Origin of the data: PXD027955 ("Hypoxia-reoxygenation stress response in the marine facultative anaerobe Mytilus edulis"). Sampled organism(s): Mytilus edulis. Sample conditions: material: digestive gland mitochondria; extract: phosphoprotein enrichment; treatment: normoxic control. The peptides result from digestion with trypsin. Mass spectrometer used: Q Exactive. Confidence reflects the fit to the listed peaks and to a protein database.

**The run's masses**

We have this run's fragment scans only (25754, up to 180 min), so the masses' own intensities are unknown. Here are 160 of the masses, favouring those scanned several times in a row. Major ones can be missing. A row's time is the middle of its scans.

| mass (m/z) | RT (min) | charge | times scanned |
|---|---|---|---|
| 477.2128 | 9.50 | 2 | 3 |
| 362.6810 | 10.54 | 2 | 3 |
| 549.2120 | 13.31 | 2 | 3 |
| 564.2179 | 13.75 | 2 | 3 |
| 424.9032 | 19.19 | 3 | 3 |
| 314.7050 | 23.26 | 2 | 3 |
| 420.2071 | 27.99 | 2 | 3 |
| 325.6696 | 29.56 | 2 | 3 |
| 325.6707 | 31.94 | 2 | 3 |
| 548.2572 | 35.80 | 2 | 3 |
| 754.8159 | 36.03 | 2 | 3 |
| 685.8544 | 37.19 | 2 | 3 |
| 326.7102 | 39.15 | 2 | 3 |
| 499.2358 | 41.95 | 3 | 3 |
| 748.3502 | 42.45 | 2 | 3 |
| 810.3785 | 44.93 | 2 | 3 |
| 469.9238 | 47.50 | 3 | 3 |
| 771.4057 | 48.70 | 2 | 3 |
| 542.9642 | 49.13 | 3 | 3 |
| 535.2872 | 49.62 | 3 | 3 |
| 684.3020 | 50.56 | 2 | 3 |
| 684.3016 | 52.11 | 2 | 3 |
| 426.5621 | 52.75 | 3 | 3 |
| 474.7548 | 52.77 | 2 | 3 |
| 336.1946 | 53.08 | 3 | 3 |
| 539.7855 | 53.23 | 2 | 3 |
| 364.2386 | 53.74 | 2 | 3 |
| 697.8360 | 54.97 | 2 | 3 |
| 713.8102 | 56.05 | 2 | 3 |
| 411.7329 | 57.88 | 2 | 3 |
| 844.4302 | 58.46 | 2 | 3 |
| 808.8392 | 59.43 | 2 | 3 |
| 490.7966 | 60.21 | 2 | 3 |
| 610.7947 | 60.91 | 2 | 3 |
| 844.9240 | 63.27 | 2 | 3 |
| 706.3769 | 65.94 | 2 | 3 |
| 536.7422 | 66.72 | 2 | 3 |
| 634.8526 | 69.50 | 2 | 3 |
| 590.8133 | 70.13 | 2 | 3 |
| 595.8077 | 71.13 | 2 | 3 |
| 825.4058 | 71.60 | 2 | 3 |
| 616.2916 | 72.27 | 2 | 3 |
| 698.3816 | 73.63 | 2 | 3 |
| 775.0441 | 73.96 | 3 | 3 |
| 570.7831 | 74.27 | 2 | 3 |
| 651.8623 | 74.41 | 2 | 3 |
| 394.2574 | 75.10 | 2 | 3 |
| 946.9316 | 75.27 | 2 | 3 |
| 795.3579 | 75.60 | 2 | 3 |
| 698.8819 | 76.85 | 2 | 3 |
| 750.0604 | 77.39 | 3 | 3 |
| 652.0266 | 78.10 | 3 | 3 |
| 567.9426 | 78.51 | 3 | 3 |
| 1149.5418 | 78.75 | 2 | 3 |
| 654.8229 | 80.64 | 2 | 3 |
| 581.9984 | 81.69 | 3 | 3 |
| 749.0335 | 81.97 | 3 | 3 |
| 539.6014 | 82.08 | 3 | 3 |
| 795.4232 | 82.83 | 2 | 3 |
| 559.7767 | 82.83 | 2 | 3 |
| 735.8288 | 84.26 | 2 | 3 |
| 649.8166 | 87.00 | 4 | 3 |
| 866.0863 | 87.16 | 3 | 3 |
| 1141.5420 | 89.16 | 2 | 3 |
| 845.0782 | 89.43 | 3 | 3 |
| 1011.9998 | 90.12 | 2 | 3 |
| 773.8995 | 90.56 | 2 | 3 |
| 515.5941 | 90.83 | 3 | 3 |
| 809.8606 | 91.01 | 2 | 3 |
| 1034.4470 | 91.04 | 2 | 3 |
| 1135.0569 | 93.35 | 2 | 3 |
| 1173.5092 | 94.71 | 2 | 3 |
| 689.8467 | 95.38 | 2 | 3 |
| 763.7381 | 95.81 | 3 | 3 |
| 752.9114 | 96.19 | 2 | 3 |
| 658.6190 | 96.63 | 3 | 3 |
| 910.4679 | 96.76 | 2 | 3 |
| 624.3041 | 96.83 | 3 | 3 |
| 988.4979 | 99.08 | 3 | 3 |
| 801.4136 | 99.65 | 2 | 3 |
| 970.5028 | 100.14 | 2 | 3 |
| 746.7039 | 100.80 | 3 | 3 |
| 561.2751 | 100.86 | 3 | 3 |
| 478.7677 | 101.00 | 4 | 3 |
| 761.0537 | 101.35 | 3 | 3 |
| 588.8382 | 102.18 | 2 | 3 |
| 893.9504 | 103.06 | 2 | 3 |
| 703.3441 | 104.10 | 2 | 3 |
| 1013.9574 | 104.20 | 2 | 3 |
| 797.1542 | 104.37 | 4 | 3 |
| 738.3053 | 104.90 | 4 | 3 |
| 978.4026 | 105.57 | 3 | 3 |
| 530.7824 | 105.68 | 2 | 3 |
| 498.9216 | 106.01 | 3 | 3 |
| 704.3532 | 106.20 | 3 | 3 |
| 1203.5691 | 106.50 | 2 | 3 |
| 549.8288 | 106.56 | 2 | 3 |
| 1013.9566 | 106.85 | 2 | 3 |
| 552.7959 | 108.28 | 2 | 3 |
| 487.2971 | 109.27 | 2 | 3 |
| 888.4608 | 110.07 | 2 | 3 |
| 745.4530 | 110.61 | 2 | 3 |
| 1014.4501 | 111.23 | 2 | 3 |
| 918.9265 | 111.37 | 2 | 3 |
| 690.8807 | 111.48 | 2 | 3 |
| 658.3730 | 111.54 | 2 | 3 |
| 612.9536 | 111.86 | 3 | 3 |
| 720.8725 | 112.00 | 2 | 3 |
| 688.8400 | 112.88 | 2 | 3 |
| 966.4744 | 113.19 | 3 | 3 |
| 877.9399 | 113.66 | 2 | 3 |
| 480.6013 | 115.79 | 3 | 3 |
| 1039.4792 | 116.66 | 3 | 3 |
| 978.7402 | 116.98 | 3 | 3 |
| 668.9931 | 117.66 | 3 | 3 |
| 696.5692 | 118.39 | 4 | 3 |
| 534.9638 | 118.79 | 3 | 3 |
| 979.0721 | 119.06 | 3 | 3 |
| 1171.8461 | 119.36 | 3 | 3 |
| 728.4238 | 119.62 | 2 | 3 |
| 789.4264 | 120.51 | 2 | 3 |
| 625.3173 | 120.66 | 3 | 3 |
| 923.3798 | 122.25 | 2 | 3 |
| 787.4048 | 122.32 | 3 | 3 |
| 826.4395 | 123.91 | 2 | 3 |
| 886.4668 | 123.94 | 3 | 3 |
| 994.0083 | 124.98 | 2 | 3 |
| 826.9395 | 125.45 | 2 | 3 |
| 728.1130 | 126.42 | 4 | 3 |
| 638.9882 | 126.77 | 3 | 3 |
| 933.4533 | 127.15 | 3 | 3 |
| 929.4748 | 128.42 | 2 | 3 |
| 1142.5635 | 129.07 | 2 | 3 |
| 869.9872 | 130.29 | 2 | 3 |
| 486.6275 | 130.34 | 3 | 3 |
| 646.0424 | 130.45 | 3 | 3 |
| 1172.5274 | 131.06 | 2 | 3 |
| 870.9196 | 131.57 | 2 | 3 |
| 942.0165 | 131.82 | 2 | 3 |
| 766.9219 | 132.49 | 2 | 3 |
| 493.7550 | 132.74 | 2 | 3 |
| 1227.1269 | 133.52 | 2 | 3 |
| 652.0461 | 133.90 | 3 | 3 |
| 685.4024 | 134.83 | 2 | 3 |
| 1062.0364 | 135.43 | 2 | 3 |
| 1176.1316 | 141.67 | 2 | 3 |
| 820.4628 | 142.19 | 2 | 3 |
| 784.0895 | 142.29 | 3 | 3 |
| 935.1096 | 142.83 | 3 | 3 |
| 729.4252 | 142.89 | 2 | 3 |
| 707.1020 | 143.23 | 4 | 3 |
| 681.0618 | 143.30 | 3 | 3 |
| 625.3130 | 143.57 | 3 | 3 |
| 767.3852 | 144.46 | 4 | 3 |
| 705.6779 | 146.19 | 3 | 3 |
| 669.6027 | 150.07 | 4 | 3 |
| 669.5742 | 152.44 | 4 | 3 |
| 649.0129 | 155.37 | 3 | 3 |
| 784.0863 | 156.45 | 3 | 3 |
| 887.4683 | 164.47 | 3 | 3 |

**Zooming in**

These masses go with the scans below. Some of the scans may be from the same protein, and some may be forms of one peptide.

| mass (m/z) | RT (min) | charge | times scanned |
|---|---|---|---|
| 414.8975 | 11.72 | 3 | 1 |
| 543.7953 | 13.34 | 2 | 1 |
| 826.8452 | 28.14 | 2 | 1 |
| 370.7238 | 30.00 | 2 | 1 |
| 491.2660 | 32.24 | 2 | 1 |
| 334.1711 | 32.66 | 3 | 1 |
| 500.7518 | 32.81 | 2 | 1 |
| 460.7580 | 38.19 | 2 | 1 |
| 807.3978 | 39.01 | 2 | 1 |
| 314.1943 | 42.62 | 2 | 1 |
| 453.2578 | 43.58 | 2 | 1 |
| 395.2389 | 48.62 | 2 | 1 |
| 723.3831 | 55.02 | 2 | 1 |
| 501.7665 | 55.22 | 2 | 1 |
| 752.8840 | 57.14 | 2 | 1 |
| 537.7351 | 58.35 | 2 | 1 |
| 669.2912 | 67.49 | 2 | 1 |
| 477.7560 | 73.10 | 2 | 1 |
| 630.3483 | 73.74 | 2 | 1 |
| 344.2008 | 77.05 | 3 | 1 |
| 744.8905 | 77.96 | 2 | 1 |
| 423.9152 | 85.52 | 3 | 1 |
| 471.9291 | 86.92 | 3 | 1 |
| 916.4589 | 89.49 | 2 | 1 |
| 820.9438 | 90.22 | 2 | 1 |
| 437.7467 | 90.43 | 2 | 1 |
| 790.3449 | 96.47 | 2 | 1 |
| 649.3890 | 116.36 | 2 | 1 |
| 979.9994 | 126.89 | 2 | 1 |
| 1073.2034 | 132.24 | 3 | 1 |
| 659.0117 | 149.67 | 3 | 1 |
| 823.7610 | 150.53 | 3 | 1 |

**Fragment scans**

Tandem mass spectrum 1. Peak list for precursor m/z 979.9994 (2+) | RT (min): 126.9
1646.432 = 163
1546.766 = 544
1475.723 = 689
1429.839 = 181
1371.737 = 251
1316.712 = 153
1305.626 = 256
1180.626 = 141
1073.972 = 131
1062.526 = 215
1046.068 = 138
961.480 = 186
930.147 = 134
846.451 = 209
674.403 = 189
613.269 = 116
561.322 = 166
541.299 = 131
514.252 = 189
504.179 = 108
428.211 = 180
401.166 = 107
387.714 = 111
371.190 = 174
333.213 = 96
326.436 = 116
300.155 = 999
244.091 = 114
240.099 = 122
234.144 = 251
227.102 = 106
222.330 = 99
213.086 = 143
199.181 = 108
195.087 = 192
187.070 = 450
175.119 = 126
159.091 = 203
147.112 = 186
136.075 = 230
Top candidate: DAIIAGLNETDGDLDLVSK, probability 99%
Explained peaks: y1 = 147.112, b2 = 187.070, y2 = 234.144, int(NE) = 244.091, b3 = 300.155, y3 = 333.213, int(DGDL) = 401.166, b6 = 541.299, y5 = 561.322, y6 = 674.403, y8 = 846.451, y9 = 961.480, y10 = 1062.526, y12 = 1305.626, y14 = 1475.723, y15 = 1546.766

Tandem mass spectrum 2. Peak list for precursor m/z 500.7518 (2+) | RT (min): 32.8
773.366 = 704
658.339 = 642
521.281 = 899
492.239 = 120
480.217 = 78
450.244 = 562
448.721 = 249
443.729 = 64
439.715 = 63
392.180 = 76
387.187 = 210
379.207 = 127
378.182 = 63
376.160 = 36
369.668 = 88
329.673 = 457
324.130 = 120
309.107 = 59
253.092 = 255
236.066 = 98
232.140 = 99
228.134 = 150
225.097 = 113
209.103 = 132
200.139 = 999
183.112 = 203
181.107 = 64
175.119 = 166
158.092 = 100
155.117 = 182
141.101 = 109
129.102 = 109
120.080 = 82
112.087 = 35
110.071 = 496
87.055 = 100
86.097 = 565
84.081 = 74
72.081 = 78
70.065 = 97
Top candidate: NIDHAAFGR, probability 99%
Explained peaks: Imm-L/I = 86.097, a1 = 87.055, Imm-H = 110.071, Imm-R-NH3 = 112.087, Imm-F = 120.080, y1-NH3 = 158.092, y1 = 175.119, int(HA-CO) = 181.107, a2 = 200.139, int(HA) = 209.103, int(DH-CO) = 225.097, b2 = 228.134, y2 = 232.140, int(DH) = 253.092, int(DHA) = 324.130, y6^2 = 329.673, y7-H2O^2 = 378.182, y3 = 379.207, y7^2 = 387.187, y8^2 = 443.729, y4 = 450.244, b4 = 480.217, p-NH3^2 = 492.239, y5 = 521.281, y6 = 658.339, y7 = 773.366

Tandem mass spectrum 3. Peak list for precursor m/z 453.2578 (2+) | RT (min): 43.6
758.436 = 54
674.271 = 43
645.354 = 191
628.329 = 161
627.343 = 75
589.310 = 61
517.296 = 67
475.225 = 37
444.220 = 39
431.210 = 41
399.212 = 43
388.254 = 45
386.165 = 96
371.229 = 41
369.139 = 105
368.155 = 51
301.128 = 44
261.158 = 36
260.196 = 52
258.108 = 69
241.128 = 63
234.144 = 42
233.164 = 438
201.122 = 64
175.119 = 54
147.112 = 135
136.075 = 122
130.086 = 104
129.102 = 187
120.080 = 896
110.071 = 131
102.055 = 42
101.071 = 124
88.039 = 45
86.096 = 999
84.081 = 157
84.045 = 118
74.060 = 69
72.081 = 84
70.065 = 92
Top candidate: FIQEQIK, probability 99%
Explained peaks: Imm-E-H2O = 84.045, Imm-K-NH3 = 84.081, Imm-L/I = 86.096, Imm-Q = 101.071, Imm-E = 102.055, Imm-F = 120.080, y1-H2O = 129.102, y1-NH3 = 130.086, y1 = 147.112, a2 = 233.164, int(QE) = 258.108, y2 = 260.196, b2 = 261.158, int(QEQ-H2O) = 368.155, y3-NH3 = 371.229, int(QEQ) = 386.165, y3 = 388.254, y4 = 517.296, y5-H2O = 627.343, y5-NH3 = 628.329, y5 = 645.354, y6 = 758.436

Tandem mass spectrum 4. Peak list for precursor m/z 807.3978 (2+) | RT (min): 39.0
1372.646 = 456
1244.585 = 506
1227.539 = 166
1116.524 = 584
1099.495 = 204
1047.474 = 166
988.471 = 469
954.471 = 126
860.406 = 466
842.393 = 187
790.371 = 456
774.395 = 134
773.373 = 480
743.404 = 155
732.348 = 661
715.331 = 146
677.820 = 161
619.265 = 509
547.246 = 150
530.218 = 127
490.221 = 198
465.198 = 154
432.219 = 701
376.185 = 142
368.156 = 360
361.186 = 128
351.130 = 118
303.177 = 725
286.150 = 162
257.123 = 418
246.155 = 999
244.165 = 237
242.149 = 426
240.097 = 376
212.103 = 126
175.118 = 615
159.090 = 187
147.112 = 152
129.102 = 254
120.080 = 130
Top candidate: LQQQQQQLEEDAR, probability 99%
Explained peaks: y1 = 175.118, b2 = 242.149, y2 = 246.155, int(QQ) = 257.123, y3 = 361.186, y4 = 490.221, y5 = 619.265, y11-H2O^2 = 677.820, y6-NH3 = 715.331, y6 = 732.348, y7-H2O = 842.393, y7 = 860.406, y8 = 988.471, y9-NH3 = 1099.495, y9 = 1116.524, y10-NH3 = 1227.539, y10 = 1244.585, y11 = 1372.646

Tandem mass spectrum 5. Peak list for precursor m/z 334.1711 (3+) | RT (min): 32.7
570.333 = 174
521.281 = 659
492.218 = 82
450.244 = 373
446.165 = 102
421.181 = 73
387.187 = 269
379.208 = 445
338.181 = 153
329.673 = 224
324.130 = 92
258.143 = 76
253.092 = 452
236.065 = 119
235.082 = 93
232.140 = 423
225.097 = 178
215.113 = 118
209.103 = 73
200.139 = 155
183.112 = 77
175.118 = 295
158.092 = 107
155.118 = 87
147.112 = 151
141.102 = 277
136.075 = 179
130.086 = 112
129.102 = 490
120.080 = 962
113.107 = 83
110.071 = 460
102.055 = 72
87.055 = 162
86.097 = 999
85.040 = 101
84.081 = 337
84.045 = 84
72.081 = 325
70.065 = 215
The same neutral mass as scan 2, in a different charge state and at about the same time. The peaks in common include that scan's y1, y2, y3, y4, y5, y6^2 and y7^2.
Top candidate: NIDHAAFGR, probability 99%
Explained peaks: Imm-L/I = 86.097, a1 = 87.055, Imm-H = 110.071, Imm-F = 120.080, y1-NH3 = 158.092, y1 = 175.118, a2 = 200.139, int(HA) = 209.103, y2-NH3 = 215.113, int(DH-CO) = 225.097, y2 = 232.140, int(DH) = 253.092, int(DHA) = 324.130, y6^2 = 329.673, y3 = 379.208, y7^2 = 387.187, y4 = 450.244, y5 = 521.281

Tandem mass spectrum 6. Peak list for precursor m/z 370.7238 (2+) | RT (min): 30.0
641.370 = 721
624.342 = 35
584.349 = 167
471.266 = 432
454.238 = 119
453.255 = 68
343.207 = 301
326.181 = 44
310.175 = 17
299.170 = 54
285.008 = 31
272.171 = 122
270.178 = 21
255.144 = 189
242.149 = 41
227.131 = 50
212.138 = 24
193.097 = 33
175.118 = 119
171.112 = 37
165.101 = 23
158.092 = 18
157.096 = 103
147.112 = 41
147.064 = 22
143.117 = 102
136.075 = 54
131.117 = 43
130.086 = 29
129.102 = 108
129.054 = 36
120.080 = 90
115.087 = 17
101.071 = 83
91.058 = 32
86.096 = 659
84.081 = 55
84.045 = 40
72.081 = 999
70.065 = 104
Top candidate: VGLQAPR, probability 99%
Explained peaks: Imm-P = 70.065, Imm-V = 72.081, Imm-Q-NH3 = 84.045, Imm-L/I = 86.096, Imm-Q = 101.071, a2 = 129.102, int(GL-CO) = 143.117, b2 = 157.096, y1-NH3 = 158.092, int(GL) = 171.112, y1 = 175.118, int(LQ) = 242.149, y2-NH3 = 255.144, b3 = 270.178, y2 = 272.171, int(GLQ) = 299.170, y3-NH3 = 326.181, y3 = 343.207, y4-H2O = 453.255, y4-NH3 = 454.238, y4 = 471.266, y5 = 584.349, y6-NH3 = 624.342, y6 = 641.370

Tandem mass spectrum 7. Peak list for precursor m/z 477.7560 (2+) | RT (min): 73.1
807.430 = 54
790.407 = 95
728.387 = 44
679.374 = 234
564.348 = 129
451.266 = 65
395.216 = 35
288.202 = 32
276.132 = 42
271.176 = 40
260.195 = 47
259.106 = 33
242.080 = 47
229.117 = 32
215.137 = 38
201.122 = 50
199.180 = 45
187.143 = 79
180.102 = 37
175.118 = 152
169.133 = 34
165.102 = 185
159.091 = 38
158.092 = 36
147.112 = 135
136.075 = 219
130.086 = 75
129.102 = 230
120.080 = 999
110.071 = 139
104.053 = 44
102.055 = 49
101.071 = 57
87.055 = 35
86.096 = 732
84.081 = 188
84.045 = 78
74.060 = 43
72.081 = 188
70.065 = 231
Top candidate: FQDLYLR, probability 99%
Explained peaks: Imm-Q-NH3 = 84.045, Imm-L/I = 86.096, Imm-Q = 101.071, Imm-F = 120.080, Imm-Y = 136.075, y1-NH3 = 158.092, y1 = 175.118, int(DL-CO) = 201.122, int(DL) = 229.117, b2-NH3 = 259.106, y2-NH3 = 271.176, b2 = 276.132, y2 = 288.202, y6-H2O^2 = 395.216, y3 = 451.266, y4 = 564.348, y5 = 679.374, y6-NH3 = 790.407, y6 = 807.430

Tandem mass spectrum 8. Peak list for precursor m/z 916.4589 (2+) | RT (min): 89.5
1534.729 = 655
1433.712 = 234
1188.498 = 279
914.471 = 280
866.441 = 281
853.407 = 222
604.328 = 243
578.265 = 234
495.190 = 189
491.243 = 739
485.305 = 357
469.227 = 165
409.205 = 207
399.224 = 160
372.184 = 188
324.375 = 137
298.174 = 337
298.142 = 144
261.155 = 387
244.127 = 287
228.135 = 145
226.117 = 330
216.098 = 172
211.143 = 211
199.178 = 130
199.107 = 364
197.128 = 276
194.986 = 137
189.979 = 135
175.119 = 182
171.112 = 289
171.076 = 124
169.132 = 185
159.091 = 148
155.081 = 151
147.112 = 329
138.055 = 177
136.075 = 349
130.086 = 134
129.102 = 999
Top candidate: TPVTEDKFYFLTENK, probability 99%
Explained peaks: y1-H2O = 129.102, y1-NH3 = 130.086, Imm-Y = 136.075, y1 = 147.112, int(PV-CO) = 169.132, a2 = 171.112, int(PV) = 197.128, b2 = 199.107, y2-NH3 = 244.127, y2 = 261.155, b3 = 298.174, y3-H2O = 372.184, b4 = 399.224, y4 = 491.243, y5 = 604.328, y7 = 914.471, y12 = 1534.729

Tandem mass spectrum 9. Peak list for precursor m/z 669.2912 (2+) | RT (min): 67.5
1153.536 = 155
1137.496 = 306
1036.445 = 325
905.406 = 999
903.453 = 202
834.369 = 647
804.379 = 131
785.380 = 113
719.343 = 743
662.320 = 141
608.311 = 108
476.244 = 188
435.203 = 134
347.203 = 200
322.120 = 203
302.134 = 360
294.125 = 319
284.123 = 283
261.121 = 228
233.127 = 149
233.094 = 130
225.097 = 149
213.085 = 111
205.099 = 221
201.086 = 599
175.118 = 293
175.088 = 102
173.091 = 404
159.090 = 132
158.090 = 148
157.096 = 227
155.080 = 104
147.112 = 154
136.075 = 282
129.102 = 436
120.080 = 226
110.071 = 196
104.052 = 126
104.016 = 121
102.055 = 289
Top candidate: AETMADGWETAR, probability 99%
Explained peaks: Imm-E = 102.055, Imm-M = 104.052, y1-NH3 = 158.090, Imm-W = 159.090, a2 = 173.091, y1 = 175.118, b2 = 201.086, int(TM-CO) = 205.099, int(TM) = 233.094, b3-H2O = 284.123, b3 = 302.134, y3 = 347.203, y4 = 476.244, y5 = 662.320, y6 = 719.343, y7 = 834.369, y8 = 905.406, y9 = 1036.445, y10 = 1137.496

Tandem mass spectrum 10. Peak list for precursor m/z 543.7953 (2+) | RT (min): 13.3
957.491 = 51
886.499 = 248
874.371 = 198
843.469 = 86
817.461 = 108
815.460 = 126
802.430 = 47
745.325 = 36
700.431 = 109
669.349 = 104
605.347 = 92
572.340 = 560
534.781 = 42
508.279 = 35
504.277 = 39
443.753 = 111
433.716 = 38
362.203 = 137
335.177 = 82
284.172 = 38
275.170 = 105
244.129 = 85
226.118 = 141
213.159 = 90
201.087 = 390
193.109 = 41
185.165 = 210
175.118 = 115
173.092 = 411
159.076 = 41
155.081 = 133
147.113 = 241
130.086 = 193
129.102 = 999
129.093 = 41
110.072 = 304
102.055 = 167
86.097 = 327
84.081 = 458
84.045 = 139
Top candidate: AEADKPLSGAK, probability 99%
Explained peaks: Imm-E-H2O = 84.045, Imm-K-NH3 = 84.081, Imm-L/I = 86.097, Imm-E = 102.055, y1-H2O = 129.102, y1-NH3 = 130.086, y1 = 147.113, a2 = 173.092, b2 = 201.087, a3 = 244.129, y3 = 275.170, y4 = 362.203, y9^2 = 443.753, y10^2 = 508.279, y6 = 572.340, y7 = 700.431, y8 = 815.460, y9 = 886.499

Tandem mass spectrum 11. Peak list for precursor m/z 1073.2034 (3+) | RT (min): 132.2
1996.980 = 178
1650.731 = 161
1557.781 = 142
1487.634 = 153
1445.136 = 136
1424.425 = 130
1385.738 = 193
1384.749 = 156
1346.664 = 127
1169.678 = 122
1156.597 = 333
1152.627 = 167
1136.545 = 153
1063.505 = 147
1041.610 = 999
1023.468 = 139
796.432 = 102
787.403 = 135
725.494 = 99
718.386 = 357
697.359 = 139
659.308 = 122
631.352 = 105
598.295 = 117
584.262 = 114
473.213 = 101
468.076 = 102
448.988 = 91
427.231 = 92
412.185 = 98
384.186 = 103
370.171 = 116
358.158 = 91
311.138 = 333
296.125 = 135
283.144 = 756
Top candidate: FYTPSGQDVLLETSFM[+15.9949]SQQPLLSTFHVK as its M+1 isotope, probability 85%
Explained peaks: a2 = 283.144, b2 = 311.138, int(PSGQ) = 370.171, a3 = 384.186, b3 = 412.185, int(STFH) = 473.213, int(PSGQDV) = 584.262, y5 = 631.352, y6 = 718.386, y9 = 1041.610, y10-NH3 = 1152.627, y10 = 1169.678, y12 = 1384.749

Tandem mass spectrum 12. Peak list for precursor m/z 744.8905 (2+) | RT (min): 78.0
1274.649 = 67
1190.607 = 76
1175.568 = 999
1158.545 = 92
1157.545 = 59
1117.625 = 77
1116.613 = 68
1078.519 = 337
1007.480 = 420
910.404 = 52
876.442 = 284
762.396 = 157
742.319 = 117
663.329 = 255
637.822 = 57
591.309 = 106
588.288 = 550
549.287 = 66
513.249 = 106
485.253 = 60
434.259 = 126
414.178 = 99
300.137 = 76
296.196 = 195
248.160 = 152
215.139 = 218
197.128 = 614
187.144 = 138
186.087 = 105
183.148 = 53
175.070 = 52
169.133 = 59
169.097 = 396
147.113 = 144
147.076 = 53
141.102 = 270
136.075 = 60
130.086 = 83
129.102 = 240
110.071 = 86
Top candidate: LTVPAMNVNDSVTK, probability 99%
Explained peaks: y1-H2O = 129.102, y1-NH3 = 130.086, int(PA-CO) = 141.102, y1 = 147.113, int(PA) = 169.097, a2 = 187.144, b2-H2O = 197.128, b2 = 215.139, y2 = 248.160, b3-H2O = 296.196, int(PAM) = 300.137, int(PAMN) = 414.178, y4 = 434.259, int(PAMNV) = 513.249, y5 = 549.287, y11^2 = 588.288, y12^2 = 637.822, y6 = 663.329, y7 = 762.396, y8 = 876.442, y9 = 1007.480, y10 = 1078.519, y11-NH3 = 1158.545, y11 = 1175.568

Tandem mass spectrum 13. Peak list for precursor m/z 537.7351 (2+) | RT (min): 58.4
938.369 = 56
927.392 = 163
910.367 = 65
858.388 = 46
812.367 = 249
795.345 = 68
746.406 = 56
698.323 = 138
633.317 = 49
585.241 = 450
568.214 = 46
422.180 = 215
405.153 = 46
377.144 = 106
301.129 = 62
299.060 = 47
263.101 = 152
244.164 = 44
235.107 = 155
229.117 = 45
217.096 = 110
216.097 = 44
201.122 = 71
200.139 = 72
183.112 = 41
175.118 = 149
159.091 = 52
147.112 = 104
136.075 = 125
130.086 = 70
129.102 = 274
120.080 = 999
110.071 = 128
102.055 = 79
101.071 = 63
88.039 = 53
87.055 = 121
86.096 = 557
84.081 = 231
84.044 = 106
Top candidate: FDNLYSC[+57.0215]R, probability 99%
Explained peaks: Imm-L/I = 86.096, Imm-N = 87.055, Imm-D = 88.039, Imm-F = 120.080, Imm-Y = 136.075, y1 = 175.118, a2 = 235.107, b2 = 263.101, b3 = 377.144, y3-NH3 = 405.153, y3 = 422.180, y4-NH3 = 568.214, y4 = 585.241, y5 = 698.323, y6-NH3 = 795.345, y6 = 812.367, y7-NH3 = 910.367, y7 = 927.392

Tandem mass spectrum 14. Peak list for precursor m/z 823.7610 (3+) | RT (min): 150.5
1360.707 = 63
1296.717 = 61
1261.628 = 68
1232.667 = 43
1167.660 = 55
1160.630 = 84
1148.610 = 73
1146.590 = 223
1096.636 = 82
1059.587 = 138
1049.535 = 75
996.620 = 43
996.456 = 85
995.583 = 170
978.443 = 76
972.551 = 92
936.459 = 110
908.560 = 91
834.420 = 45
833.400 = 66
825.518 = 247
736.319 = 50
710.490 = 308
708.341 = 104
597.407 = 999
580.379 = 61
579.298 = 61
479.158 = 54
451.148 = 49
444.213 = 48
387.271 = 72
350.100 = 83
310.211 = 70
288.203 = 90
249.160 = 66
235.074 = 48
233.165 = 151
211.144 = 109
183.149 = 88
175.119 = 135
Top candidate: LFGGSLEEYIEATSM[+15.9949]DIPLVIR, probability 99%
Explained peaks: y1 = 175.119, int(IP-CO) = 183.149, int(IP) = 211.144, a2 = 233.165, int(SM[+15.9949]) = 235.074, y2 = 288.203, int(PLV) = 310.211, int(SM[+15.9949]D) = 350.100, y3 = 387.271, int(TSM[+15.9949]D) = 451.148, y5-NH3 = 580.379, y5 = 597.407, y6 = 710.490, y7 = 825.518, b8 = 833.400, y8-CH4SO = 908.560, y8 = 972.551, b9-H2O = 978.443, y9-CH4SO = 995.583, b9 = 996.456, y9 = 1059.587, y10-CH4SO = 1096.636, y10 = 1160.630, y12-CH4SO = 1296.717, y12 = 1360.707

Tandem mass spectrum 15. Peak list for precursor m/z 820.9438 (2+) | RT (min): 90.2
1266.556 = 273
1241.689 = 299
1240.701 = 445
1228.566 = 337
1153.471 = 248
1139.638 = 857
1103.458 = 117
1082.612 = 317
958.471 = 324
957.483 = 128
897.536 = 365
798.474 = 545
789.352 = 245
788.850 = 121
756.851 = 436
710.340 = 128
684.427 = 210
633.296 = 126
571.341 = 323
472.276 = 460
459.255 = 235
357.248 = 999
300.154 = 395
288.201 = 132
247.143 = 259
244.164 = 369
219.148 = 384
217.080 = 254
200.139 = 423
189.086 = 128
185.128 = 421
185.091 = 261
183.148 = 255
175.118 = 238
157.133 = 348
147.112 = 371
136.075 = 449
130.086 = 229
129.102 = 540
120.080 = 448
Top candidate: LADTTGGQVNIVDPLK, probability 99%
Explained peaks: y1-H2O = 129.102, y1-NH3 = 130.086, y1 = 147.112, a2 = 157.133, b2 = 185.128, int(DT-CO) = 189.086, int(DT) = 217.080, b3 = 300.154, y3 = 357.248, y4 = 472.276, y5 = 571.341, y6 = 684.427, y7 = 798.474, y8 = 897.536, y10 = 1082.612, y11 = 1139.638

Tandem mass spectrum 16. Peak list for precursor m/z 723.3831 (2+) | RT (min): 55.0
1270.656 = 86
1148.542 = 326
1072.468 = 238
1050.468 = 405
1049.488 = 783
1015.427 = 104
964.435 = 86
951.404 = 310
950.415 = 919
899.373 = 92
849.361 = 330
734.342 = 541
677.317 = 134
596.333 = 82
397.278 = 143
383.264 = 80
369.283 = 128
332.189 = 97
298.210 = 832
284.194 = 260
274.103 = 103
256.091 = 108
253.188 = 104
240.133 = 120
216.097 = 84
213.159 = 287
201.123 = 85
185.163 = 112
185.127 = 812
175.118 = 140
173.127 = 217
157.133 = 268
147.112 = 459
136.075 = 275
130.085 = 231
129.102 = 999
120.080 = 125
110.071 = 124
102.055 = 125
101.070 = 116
Top candidate: IAIVVTDGGSSNNAK, probability 99%
Explained peaks: y1-H2O = 129.102, y1-NH3 = 130.085, y1 = 147.112, a2 = 157.133, b2 = 185.127, int(IV-CO) = 185.163, y2-NH3 = 201.123, int(IV) = 213.159, int(TDG-H2O) = 256.091, int(TDG) = 274.103, int(AIV) = 284.194, b3 = 298.210, y3 = 332.189, a4 = 369.283, int(AIVV) = 383.264, b4 = 397.278, y7 = 677.317, y8 = 734.342, y9 = 849.361, y10 = 950.415, y11 = 1049.488, y12 = 1148.542

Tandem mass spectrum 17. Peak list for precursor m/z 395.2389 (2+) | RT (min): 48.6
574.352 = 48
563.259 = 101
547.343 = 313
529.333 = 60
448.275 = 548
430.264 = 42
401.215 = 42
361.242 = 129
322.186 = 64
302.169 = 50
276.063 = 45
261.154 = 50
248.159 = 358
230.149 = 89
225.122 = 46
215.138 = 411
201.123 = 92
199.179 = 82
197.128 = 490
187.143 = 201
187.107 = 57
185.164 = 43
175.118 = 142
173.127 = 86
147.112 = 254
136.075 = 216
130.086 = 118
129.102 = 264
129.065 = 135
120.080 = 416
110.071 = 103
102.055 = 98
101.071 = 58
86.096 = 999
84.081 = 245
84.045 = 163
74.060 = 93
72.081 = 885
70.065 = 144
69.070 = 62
Top candidate: EIVSLTK, probability 95%
Explained peaks: Imm-V = 72.081, Imm-T = 74.060, Imm-E-H2O = 84.045, Imm-K-NH3 = 84.081, Imm-L/I = 86.096, a1 = 102.055, y1-H2O = 129.102, y1-NH3 = 130.086, y1 = 147.112, int(SL-CO) = 173.127, int(VS) = 187.107, int(SL) = 201.123, a2 = 215.138, b2-H2O = 225.122, y2-H2O = 230.149, y2 = 248.159, int(SLT) = 302.169, y3 = 361.242, y4-H2O = 430.264, y4 = 448.275, y5-H2O = 529.333, y5 = 547.343

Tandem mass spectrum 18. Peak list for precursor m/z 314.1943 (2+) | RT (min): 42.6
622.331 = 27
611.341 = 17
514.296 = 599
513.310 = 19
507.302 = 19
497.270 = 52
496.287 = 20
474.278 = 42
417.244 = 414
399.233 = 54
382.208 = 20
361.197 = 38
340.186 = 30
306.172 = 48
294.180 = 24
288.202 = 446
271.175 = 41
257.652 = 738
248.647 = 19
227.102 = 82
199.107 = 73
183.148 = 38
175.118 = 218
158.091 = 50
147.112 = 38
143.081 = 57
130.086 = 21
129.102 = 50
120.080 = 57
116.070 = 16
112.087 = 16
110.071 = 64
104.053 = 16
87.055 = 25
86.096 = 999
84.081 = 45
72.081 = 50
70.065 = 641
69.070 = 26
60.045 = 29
Top candidate: no confident match

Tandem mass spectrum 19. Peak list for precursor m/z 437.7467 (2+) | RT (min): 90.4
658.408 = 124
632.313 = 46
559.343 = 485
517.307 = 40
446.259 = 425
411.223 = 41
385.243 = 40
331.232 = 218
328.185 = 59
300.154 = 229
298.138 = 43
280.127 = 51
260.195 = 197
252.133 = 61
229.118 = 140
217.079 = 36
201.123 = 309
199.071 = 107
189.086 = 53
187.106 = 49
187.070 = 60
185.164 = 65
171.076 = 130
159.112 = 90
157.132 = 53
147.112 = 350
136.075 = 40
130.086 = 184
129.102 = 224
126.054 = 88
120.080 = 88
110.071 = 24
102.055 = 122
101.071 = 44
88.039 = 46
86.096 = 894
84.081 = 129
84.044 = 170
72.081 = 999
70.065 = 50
Top candidate: ESVLDALK, probability 99%
Explained peaks: Imm-V = 72.081, Imm-E-H2O = 84.044, Imm-K-NH3 = 84.081, Imm-L/I = 86.096, Imm-D = 88.039, a1 = 102.055, y1-H2O = 129.102, y1-NH3 = 130.086, y1 = 147.112, int(SV-CO) = 159.112, int(DA) = 187.070, int(SV) = 187.106, a2 = 189.086, b2-H2O = 199.071, int(LD-CO) = 201.123, b2 = 217.079, int(LD) = 229.118, y2 = 260.195, b3-H2O = 298.138, int(LDA) = 300.154, int(VLD) = 328.185, y3 = 331.232, b4-H2O = 411.223, y4 = 446.259, y5 = 559.343, y6 = 658.408

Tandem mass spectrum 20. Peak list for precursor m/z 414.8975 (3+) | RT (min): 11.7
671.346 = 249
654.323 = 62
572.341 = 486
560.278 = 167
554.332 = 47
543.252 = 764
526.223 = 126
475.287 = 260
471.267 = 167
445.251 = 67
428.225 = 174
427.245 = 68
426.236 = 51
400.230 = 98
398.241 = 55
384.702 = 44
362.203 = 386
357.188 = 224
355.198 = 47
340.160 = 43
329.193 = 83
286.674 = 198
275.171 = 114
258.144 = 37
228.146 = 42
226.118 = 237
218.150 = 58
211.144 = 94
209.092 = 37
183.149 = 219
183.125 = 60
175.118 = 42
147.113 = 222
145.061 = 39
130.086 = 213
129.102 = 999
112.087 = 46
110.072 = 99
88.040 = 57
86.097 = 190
Compared with scan 10, the neutral mass is about 156.09 Da heavier. Recurring here: scan 10's y1, y3, y4 and y6. Shifted by that mass: scan 10's b2 to 357.188 (b3 here).
Top candidate: RAEADKPLSGAK, probability 99%
Explained peaks: Imm-L/I = 86.097, Imm-D = 88.040, Imm-R-NH3 = 112.087, y1-H2O = 129.102, y1-NH3 = 130.086, int(SG) = 145.061, y1 = 147.113, int(PL-CO) = 183.149, int(PL) = 211.144, y2 = 218.150, b2 = 228.146, y3-NH3 = 258.144, y3 = 275.171, y6^2 = 286.674, a3 = 329.193, b3-NH3 = 340.160, int(PLSG) = 355.198, b3 = 357.188, y4 = 362.203, b7^2 = 384.702, a4 = 400.230, int(PLSGA) = 426.236, b4 = 428.225, y5 = 475.287, b5-NH3 = 526.223, b5 = 543.252, y6-H2O = 554.332, y6 = 572.341, b6-NH3 = 654.323, b6 = 671.346

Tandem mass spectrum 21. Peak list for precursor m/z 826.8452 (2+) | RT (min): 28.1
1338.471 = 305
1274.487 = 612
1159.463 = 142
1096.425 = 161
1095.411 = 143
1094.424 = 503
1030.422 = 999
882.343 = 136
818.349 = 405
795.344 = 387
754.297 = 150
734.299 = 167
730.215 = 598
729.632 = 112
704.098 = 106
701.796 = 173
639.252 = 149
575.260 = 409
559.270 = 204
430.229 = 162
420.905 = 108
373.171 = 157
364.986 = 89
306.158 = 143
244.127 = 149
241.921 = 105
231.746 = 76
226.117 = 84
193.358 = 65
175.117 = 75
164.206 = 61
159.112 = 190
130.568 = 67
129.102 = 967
Top candidate: SVKDEPDQN[+0.9840]GM[+15.9949]EMR, probability 85%; alternatively SVKDEPDQN[+0.9840]GMEM[+15.9949]R, probability 10%
The site of the modification is ambiguous.
Explained peaks under the best match: a2 = 159.112, y1 = 175.117, y2 = 306.158, int(KDE) = 373.171, b4 = 430.229, b5 = 559.270, y5-CH4SO = 575.260, y5 = 639.252, y6 = 754.297, p-NH3^2 = 818.349, y7 = 882.343, y9-CH4SO = 1030.422, y9 = 1094.424, y10-CH4SO = 1159.463, y11-CH4SO = 1274.487, y11 = 1338.471

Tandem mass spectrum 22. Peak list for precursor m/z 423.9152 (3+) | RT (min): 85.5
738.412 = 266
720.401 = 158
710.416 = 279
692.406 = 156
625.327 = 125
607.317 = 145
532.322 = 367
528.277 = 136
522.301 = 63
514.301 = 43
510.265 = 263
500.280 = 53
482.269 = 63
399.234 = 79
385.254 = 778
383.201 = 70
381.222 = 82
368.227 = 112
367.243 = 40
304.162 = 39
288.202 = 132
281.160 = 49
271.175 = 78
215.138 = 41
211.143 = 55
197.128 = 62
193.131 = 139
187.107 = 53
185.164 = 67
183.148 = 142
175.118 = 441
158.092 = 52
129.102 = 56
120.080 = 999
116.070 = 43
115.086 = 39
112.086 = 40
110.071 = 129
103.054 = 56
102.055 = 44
Top candidate: ELREPLFPLR, probability 99%
Explained peaks: a1 = 102.055, Imm-R-NH3 = 112.086, Imm-F = 120.080, y1-NH3 = 158.092, y1 = 175.118, int(PL-CO) = 183.148, y3^2 = 193.131, int(PL) = 211.143, a2 = 215.138, y2-NH3 = 271.175, y2 = 288.202, b5-H2O^2 = 304.162, y3-H2O = 367.243, y3-NH3 = 368.227, b3-H2O = 381.222, int(REP) = 383.201, y3 = 385.254, b3 = 399.234, a4 = 500.280, b4-H2O = 510.265, y8^2 = 514.301, b4 = 528.277, y4 = 532.322, b5-H2O = 607.317, b5 = 625.327, a6 = 710.416, b6-H2O = 720.401, b6 = 738.412

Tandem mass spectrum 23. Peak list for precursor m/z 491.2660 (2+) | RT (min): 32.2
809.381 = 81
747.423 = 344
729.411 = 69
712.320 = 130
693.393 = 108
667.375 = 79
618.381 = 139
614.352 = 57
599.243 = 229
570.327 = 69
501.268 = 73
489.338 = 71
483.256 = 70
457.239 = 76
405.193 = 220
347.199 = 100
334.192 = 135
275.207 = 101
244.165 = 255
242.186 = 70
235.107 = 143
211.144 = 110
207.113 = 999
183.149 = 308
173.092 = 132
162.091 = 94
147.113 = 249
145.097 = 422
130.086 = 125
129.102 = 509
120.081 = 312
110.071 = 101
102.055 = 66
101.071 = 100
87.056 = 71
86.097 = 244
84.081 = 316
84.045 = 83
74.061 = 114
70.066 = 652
Top candidate: SFEETLKK, probability 99%
Explained peaks: Imm-T = 74.061, Imm-E-H2O = 84.045, Imm-K-NH3 = 84.081, Imm-L/I = 86.097, Imm-E = 102.055, Imm-F = 120.081, y1-H2O = 129.102, y1-NH3 = 130.086, y1 = 147.113, a2 = 207.113, b2 = 235.107, y2 = 275.207, y4 = 489.338, y5 = 618.381, y6-H2O = 729.411, y6 = 747.423

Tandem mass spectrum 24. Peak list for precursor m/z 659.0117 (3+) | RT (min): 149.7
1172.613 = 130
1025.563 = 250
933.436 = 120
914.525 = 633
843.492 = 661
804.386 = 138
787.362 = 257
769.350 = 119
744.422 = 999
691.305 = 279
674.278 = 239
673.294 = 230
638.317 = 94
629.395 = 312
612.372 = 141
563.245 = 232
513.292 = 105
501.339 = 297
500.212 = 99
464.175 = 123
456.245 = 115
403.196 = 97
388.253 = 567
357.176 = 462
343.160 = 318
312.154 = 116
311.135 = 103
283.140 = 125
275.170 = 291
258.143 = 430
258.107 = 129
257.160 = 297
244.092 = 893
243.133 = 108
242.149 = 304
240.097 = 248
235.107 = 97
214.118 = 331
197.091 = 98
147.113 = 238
Top candidate: VNSFDQLEQAVDQILQK, probability 99%
Explained peaks: y1 = 147.113, b2-NH3 = 197.091, b2 = 214.118, int(SF) = 235.107, int(EQ-H2O) = 240.097, int(QL) = 242.149, int(LE) = 243.133, int(DQ) = 244.092, y2-H2O = 257.160, int(EQ) = 258.107, y2-NH3 = 258.143, y2 = 275.170, b3-H2O = 283.140, int(VDQ) = 343.160, int(DQL) = 357.176, y3 = 388.253, int(VDQI) = 456.245, int(NSFD) = 464.175, y4 = 501.339, b5 = 563.245, y5-NH3 = 612.372, y5 = 629.395, b6-H2O = 673.294, b6-NH3 = 674.278, b6 = 691.305, y6 = 744.422, b7-NH3 = 787.362, b7 = 804.386, y7 = 843.492, y8 = 914.525, b8 = 933.436, y9-NH3 = 1025.563

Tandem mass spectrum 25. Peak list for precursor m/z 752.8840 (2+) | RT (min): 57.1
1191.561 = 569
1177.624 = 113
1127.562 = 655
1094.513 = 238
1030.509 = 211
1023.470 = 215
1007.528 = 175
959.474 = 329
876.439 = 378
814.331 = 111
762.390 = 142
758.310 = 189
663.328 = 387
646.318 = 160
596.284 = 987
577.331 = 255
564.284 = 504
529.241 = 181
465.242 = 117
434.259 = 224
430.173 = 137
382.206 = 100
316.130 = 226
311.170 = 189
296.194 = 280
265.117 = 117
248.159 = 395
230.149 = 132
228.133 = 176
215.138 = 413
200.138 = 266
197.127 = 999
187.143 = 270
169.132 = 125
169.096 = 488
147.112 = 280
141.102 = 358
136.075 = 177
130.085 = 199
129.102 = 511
Against scan 12, the neutral mass is about 15.99 Da heavier. The peaks in common include scan 12's b2, y1, y2, y4, y6, y7 and y8. Moved by the same mass, divided by the ion's charge: scan 12's y9 to 1023.470, y10 to 1094.513, y11 to 1191.561, y11^2 to 596.284.
Top candidate: LTVPAM[+15.9949]NVNDSVTK, probability 99%
Explained peaks: y1-H2O = 129.102, y1-NH3 = 130.085, int(PA-CO) = 141.102, y1 = 147.112, int(PA) = 169.096, a2 = 187.143, b2-H2O = 197.127, b2 = 215.138, y2-H2O = 230.149, y2 = 248.159, b3-H2O = 296.194, int(PAM[+15.9949]) = 316.130, int(PAM[+15.9949]N) = 430.173, y4 = 434.259, int(PAM[+15.9949]NV) = 529.241, y11-CH4SO^2 = 564.284, y11^2 = 596.284, y6 = 663.328, y7 = 762.390, y8 = 876.439, y9-CH4SO = 959.474, y9 = 1023.470, y10-CH4SO = 1030.509, y10 = 1094.513, y11-CH4SO = 1127.562, y11 = 1191.561

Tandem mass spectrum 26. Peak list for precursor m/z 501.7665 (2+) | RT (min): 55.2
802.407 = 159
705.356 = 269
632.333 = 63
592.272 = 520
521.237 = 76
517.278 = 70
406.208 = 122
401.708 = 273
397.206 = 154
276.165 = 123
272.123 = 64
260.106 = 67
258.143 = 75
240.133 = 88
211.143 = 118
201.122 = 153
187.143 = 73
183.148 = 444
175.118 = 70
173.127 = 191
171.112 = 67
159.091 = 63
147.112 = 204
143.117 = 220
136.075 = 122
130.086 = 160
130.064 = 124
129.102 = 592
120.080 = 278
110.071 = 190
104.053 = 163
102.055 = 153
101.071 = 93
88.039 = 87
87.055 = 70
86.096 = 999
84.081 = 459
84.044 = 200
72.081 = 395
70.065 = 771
Top candidate: LSPIADMQK, probability 99%
Explained peaks: Imm-P = 70.065, Imm-Q-NH3 = 84.044, Imm-K-NH3 = 84.081, Imm-L/I = 86.096, Imm-D = 88.039, Imm-Q = 101.071, Imm-M = 104.053, y1-H2O = 129.102, y1-NH3 = 130.086, y1 = 147.112, a2 = 173.127, int(PI-CO) = 183.148, b2 = 201.122, int(PI) = 211.143, y2-NH3 = 258.143, int(MQ) = 260.106, int(PIAD) = 397.206, y7^2 = 401.708, y3 = 406.208, y4 = 521.237, y5 = 592.272, y6 = 705.356, y7 = 802.407

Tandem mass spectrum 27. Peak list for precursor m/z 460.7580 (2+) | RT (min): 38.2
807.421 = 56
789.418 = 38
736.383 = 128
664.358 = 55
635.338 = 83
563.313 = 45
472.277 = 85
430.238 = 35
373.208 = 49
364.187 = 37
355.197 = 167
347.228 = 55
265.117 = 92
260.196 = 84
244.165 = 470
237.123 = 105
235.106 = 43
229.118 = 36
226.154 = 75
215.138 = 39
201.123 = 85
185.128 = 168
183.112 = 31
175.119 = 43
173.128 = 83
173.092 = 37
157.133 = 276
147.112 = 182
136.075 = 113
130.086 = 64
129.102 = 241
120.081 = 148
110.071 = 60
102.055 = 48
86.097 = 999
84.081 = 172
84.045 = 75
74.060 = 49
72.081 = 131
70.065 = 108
Top candidate: LATYVEPK, probability 99%
Explained peaks: Imm-P = 70.065, Imm-V = 72.081, Imm-T = 74.060, Imm-E-H2O = 84.045, Imm-K-NH3 = 84.081, Imm-L/I = 86.097, Imm-E = 102.055, y1-H2O = 129.102, y1-NH3 = 130.086, Imm-Y = 136.075, y1 = 147.112, a2 = 157.133, int(AT) = 173.092, b2 = 185.128, int(VE-CO) = 201.123, y2-H2O = 226.154, int(VE) = 229.118, int(TY-CO) = 237.123, y2 = 244.165, int(TY) = 265.117, y3-H2O = 355.197, int(TYV) = 364.187, y3 = 373.208, y4 = 472.277, y5 = 635.338, y6 = 736.383, y7-H2O = 789.418, y7 = 807.421

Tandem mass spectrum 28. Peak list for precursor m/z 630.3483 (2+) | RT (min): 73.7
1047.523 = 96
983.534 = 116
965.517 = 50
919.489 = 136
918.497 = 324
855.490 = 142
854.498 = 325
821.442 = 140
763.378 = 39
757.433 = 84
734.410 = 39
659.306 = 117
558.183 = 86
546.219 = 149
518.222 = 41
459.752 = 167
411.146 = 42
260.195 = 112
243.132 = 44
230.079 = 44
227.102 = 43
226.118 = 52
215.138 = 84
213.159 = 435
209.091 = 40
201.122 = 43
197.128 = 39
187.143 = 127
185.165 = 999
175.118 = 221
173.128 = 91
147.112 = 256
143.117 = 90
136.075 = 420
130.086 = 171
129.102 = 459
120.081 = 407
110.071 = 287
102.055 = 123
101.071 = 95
Top candidate: VIEPSDM[+15.9949]VLLK, probability 99%
Explained peaks: Imm-E = 102.055, y1-H2O = 129.102, y1-NH3 = 130.086, y1 = 147.112, a2 = 185.165, int(EP-H2O) = 209.091, b2 = 213.159, int(IE-CO) = 215.138, int(EP) = 227.102, int(IE) = 243.132, y2 = 260.195, y8^2 = 459.752, int(PSDM[+15.9949]V) = 546.219, int(PSDM[+15.9949]VL) = 659.306, y6 = 734.410, y7 = 821.442, y8-CH4SO = 854.498, y8 = 918.497, y9-CH4SO = 983.534

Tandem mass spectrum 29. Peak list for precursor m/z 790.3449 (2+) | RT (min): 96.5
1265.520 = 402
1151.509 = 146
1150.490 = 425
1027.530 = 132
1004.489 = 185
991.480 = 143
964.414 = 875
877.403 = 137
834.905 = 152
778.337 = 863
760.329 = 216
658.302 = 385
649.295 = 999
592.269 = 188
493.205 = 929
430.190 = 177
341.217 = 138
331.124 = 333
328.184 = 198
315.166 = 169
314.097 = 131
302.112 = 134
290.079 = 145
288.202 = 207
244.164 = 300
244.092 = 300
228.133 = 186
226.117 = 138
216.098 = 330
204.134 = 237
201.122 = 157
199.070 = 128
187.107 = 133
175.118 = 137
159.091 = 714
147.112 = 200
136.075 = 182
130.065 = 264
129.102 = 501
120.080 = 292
Top candidate: VSQDWWEGVC[+57.0215]EGK, probability 99%
Explained peaks: y1-H2O = 129.102, y1 = 147.112, Imm-W = 159.091, b2 = 187.107, y2 = 204.134, int(SQ) = 216.098, int(QD) = 244.092, int(C[+57.0215]E) = 290.079, int(DW) = 302.112, b3 = 315.166, int(SQD) = 331.124, b4 = 430.190, y4 = 493.205, y5 = 592.269, y6 = 649.295, y7-H2O = 760.329, y7 = 778.337, y8 = 964.414, y9 = 1150.490, y10 = 1265.520

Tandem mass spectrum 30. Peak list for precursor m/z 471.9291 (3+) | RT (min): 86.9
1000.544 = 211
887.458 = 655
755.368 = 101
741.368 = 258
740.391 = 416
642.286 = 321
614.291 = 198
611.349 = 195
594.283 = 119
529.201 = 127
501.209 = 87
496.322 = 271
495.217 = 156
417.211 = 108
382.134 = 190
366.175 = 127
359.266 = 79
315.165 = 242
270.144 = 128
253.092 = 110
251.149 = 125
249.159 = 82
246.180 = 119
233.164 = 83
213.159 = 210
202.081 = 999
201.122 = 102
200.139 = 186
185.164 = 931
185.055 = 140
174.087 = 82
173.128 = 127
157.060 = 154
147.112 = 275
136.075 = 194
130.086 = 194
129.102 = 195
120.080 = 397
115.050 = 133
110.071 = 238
Top candidate: VLSNLFEDHLVK, probability 99%
Explained peaks: Imm-H = 110.071, Imm-F = 120.080, y1-H2O = 129.102, y1-NH3 = 130.086, y1 = 147.112, int(LS-CO) = 173.128, int(SN-CO) = 174.087, a2 = 185.164, int(LS) = 201.122, int(SN) = 202.081, b2 = 213.159, y2 = 246.180, int(HL) = 251.149, int(DH) = 253.092, int(LSN) = 315.165, y3 = 359.266, int(DHL) = 366.175, int(EDH) = 382.134, int(EDHL) = 495.217, y4 = 496.322, int(FEDH) = 529.201, y5 = 611.349, y6 = 740.391, y7 = 887.458, y8 = 1000.544

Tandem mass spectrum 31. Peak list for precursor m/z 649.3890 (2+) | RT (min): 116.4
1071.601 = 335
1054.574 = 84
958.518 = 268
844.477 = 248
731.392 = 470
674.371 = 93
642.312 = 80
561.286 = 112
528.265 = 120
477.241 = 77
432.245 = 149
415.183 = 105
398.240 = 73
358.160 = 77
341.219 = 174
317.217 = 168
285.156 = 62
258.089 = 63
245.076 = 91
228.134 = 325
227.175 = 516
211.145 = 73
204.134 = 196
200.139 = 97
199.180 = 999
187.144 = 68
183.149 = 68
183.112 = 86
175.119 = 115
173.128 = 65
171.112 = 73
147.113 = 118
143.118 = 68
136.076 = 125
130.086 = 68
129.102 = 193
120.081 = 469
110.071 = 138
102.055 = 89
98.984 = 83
Top candidate: IILNLGLEDIGK, probability 99%
Explained peaks: Imm-E = 102.055, y1-H2O = 129.102, y1-NH3 = 130.086, int(LG-CO) = 143.118, y1 = 147.113, int(LG) = 171.112, a2 = 199.180, int(LN-CO) = 200.139, y2 = 204.134, b2 = 227.175, int(LN) = 228.134, int(ED) = 245.076, int(NLG) = 285.156, y3 = 317.217, int(ILN) = 341.219, int(LED) = 358.160, int(LNLG) = 398.240, int(GLED) = 415.183, y4 = 432.245, y5 = 561.286, y6 = 674.371, y7 = 731.392, y8 = 844.477, y9 = 958.518, y10-NH3 = 1054.574, y10 = 1071.601

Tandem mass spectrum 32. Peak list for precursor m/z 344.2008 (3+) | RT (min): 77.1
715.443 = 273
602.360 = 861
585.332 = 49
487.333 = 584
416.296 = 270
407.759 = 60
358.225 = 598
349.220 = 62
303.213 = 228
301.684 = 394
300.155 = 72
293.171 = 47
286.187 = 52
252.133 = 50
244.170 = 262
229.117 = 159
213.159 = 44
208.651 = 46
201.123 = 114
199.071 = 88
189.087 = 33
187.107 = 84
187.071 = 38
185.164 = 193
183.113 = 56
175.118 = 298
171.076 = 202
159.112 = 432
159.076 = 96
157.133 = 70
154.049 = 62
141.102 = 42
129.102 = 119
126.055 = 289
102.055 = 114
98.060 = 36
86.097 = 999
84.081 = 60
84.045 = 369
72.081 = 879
Compared with scan 19, the neutral mass is about 156.10 Da heavier. Moved by the same mass: that scan's y1 to 303.213 (y2 here), y2 to 416.296 (y3 here), y3 to 487.333 (y4 here), y4 to 602.360 (y5 here), y5 to 715.443 (y6 here).
Top candidate: ESVLDALKR, probability 99%
Explained peaks: Imm-V = 72.081, Imm-E-H2O = 84.045, Imm-K-NH3 = 84.081, Imm-L/I = 86.097, a1 = 102.055, int(DA-CO) = 159.076, int(SV-CO) = 159.112, y1 = 175.118, int(VL-CO) = 185.164, int(DA) = 187.071, int(SV) = 187.107, a2 = 189.087, b2-H2O = 199.071, int(LD-CO) = 201.123, y3^2 = 208.651, int(VL) = 213.159, int(LD) = 229.117, y4^2 = 244.170, y2-NH3 = 286.187, y5-NH3^2 = 293.171, int(LDA) = 300.155, y5^2 = 301.684, y2 = 303.213, y6-H2O^2 = 349.220, y6^2 = 358.225, y7^2 = 407.759, y3 = 416.296, y4 = 487.333, y5-NH3 = 585.332, y5 = 602.360, y6 = 715.443

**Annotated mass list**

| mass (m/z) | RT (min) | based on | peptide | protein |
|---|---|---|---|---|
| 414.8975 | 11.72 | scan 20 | RAEADKPLSGAK | Adenosylhomocysteinase (A0A8S3SIQ8) |
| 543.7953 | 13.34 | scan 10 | AEADKPLSGAK | Adenosylhomocysteinase (A0A8S3SIQ8) |
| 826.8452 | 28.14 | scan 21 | SVKDEPDQN[+0.9840]GM[+15.9949]EMR (site uncertain) | Chromo domain-containing protein (A0A8S3S538) |
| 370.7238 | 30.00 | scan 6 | VGLQAPR | Chromo domain-containing protein (A0A8S3S538) |
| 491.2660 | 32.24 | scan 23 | SFEETLKK | 5MP1/2-like HEAT domain-containing protein (A0A8S3RS40) |
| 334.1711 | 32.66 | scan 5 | NIDHAAFGR | Adenosylhomocysteinase (A0A8S3SIQ8) |
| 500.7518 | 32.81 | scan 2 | NIDHAAFGR | Adenosylhomocysteinase (A0A8S3SIQ8) |
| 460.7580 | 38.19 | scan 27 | LATYVEPK | Sodium/hydrogen exchanger (A0A8S3U0U7) |
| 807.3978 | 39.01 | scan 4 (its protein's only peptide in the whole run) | LQQQQQQLEEDAR | non-specific protein-tyrosine kinase (A0A8S3SKQ3) (rests on one peptide) |
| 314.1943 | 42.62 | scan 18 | unknown | - |
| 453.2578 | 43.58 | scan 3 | FIQEQIK | 5MP1/2-like HEAT domain-containing protein (A0A8S3RS40) |
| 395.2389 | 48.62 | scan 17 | EIVSLTK | EH domain-binding protein 1-like protein 1,EH domain-binding protein 1 (A0A8S3T1M5) |
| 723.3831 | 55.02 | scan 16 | IAIVVTDGGSSNNAK | COL6A (A0A8S3RFS8) |
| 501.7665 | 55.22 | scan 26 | LSPIADMQK | 5MP1/2-like HEAT domain-containing protein (A0A8S3RS40) |
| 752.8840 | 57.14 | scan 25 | LTVPAM[+15.9949]NVNDSVTK | Adenosylhomocysteinase (A0A8S3SIQ8) |
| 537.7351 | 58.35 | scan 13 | FDNLYSC[+57.0215]R | Adenosylhomocysteinase (A0A8S3SIQ8) |
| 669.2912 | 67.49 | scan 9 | AETMADGWETAR | Allantoate amidinohydrolase (A0A8S3VM00) |
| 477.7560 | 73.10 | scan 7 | FQDLYLR | Sodium/hydrogen exchanger (A0A8S3U0U7) |
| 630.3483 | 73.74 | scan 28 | VIEPSDM[+15.9949]VLLK | EH domain-binding protein 1-like protein 1,EH domain-binding protein 1 (A0A8S3T1M5) |
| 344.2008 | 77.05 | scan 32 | ESVLDALKR | Adenosylhomocysteinase (A0A8S3SIQ8) |
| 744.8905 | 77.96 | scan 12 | LTVPAMNVNDSVTK | Adenosylhomocysteinase (A0A8S3SIQ8) |
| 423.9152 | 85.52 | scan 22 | ELREPLFPLR | SRGAP (A0A8S3SLG4) |
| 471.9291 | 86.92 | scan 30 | VLSNLFEDHLVK | 5MP1/2-like HEAT domain-containing protein (A0A8S3RS40) |
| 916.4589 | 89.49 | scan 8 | TPVTEDKFYFLTENK | Electron transfer flavoprotein-ubiquinone oxidoreductase (A0A8S3UL54) |
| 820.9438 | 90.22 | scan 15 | LADTTGGQVNIVDPLK | VWFA domain-containing protein (A0A8S3QKY7) |
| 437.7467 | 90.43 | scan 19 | ESVLDALK | Adenosylhomocysteinase (A0A8S3SIQ8) |
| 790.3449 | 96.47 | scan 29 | VSQDWWEGVC[+57.0215]EGK | SRGAP (A0A8S3SLG4) |
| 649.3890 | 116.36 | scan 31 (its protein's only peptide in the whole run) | IILNLGLEDIGK | FBXO36 (A0A8S3RSS7) (rests on one peptide) |
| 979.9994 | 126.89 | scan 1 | DAIIAGLNETDGDLDLVSK | 5MP1/2-like HEAT domain-containing protein (A0A8S3RS40) |
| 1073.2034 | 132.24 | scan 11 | FYTPSGQDVLLETSFM[+15.9949]SQQPLLSTFHVK as its M+1 isotope | SRGAP (A0A8S3SLG4) |
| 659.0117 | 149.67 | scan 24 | VNSFDQLEQAVDQILQK | COL6A (A0A8S3RFS8) |
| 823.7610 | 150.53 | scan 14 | LFGGSLEEYIEATSM[+15.9949]DIPLVIR | SRGAP (A0A8S3SLG4) |

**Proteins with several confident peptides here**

- Scans 1, 3, 23, 26 and 30: 5 peptides of 5MP1/2-like HEAT domain-containing protein (MEDL_25034, A0A8S3RS40). These scans cover residues 33-51, 131-138, 171-182, 242-250 and 281-287 of its 313 residues.
- Scans 2, 5, 10, 12, 13, 19, 20, 25 and 32: 7 peptides of Adenosylhomocysteinase (MEDL_33591, A0A8S3SIQ8). These scans cover residues 32-40, 59-70, 194-207 and 210-226 of its 453 residues.
- Scans 6 and 21: 2 peptides of Chromo domain-containing protein (MEDL_28068, A0A8S3S538). These scans cover residues 205-218 and 267-273 of its 455 residues.
- Scans 7 and 27: 2 peptides of Sodium/hydrogen exchanger (MEDL_48124, A0A8S3U0U7). These scans cover residues 496-503 and 540-546 of its 856 residues.
- Scans 11, 14, 22 and 29: 4 peptides of SRGAP (MEDL_34433, A0A8S3SLG4). These scans cover residues 88-109, 170-179, 351-363 and 613-640 of its 744 residues.
- Scans 16 and 24: 2 peptides of COL6A (MEDL_21149, A0A8S3RFS8). These scans cover residues 326-340 and 382-398 of its 2055 residues.
- Scans 17 and 28: 2 peptides of EH domain-binding protein 1-like protein 1,EH domain-binding protein 1 (MEDL_37971, A0A8S3T1M5). These scans cover residues 345-351 and 508-518 of its 1112 residues.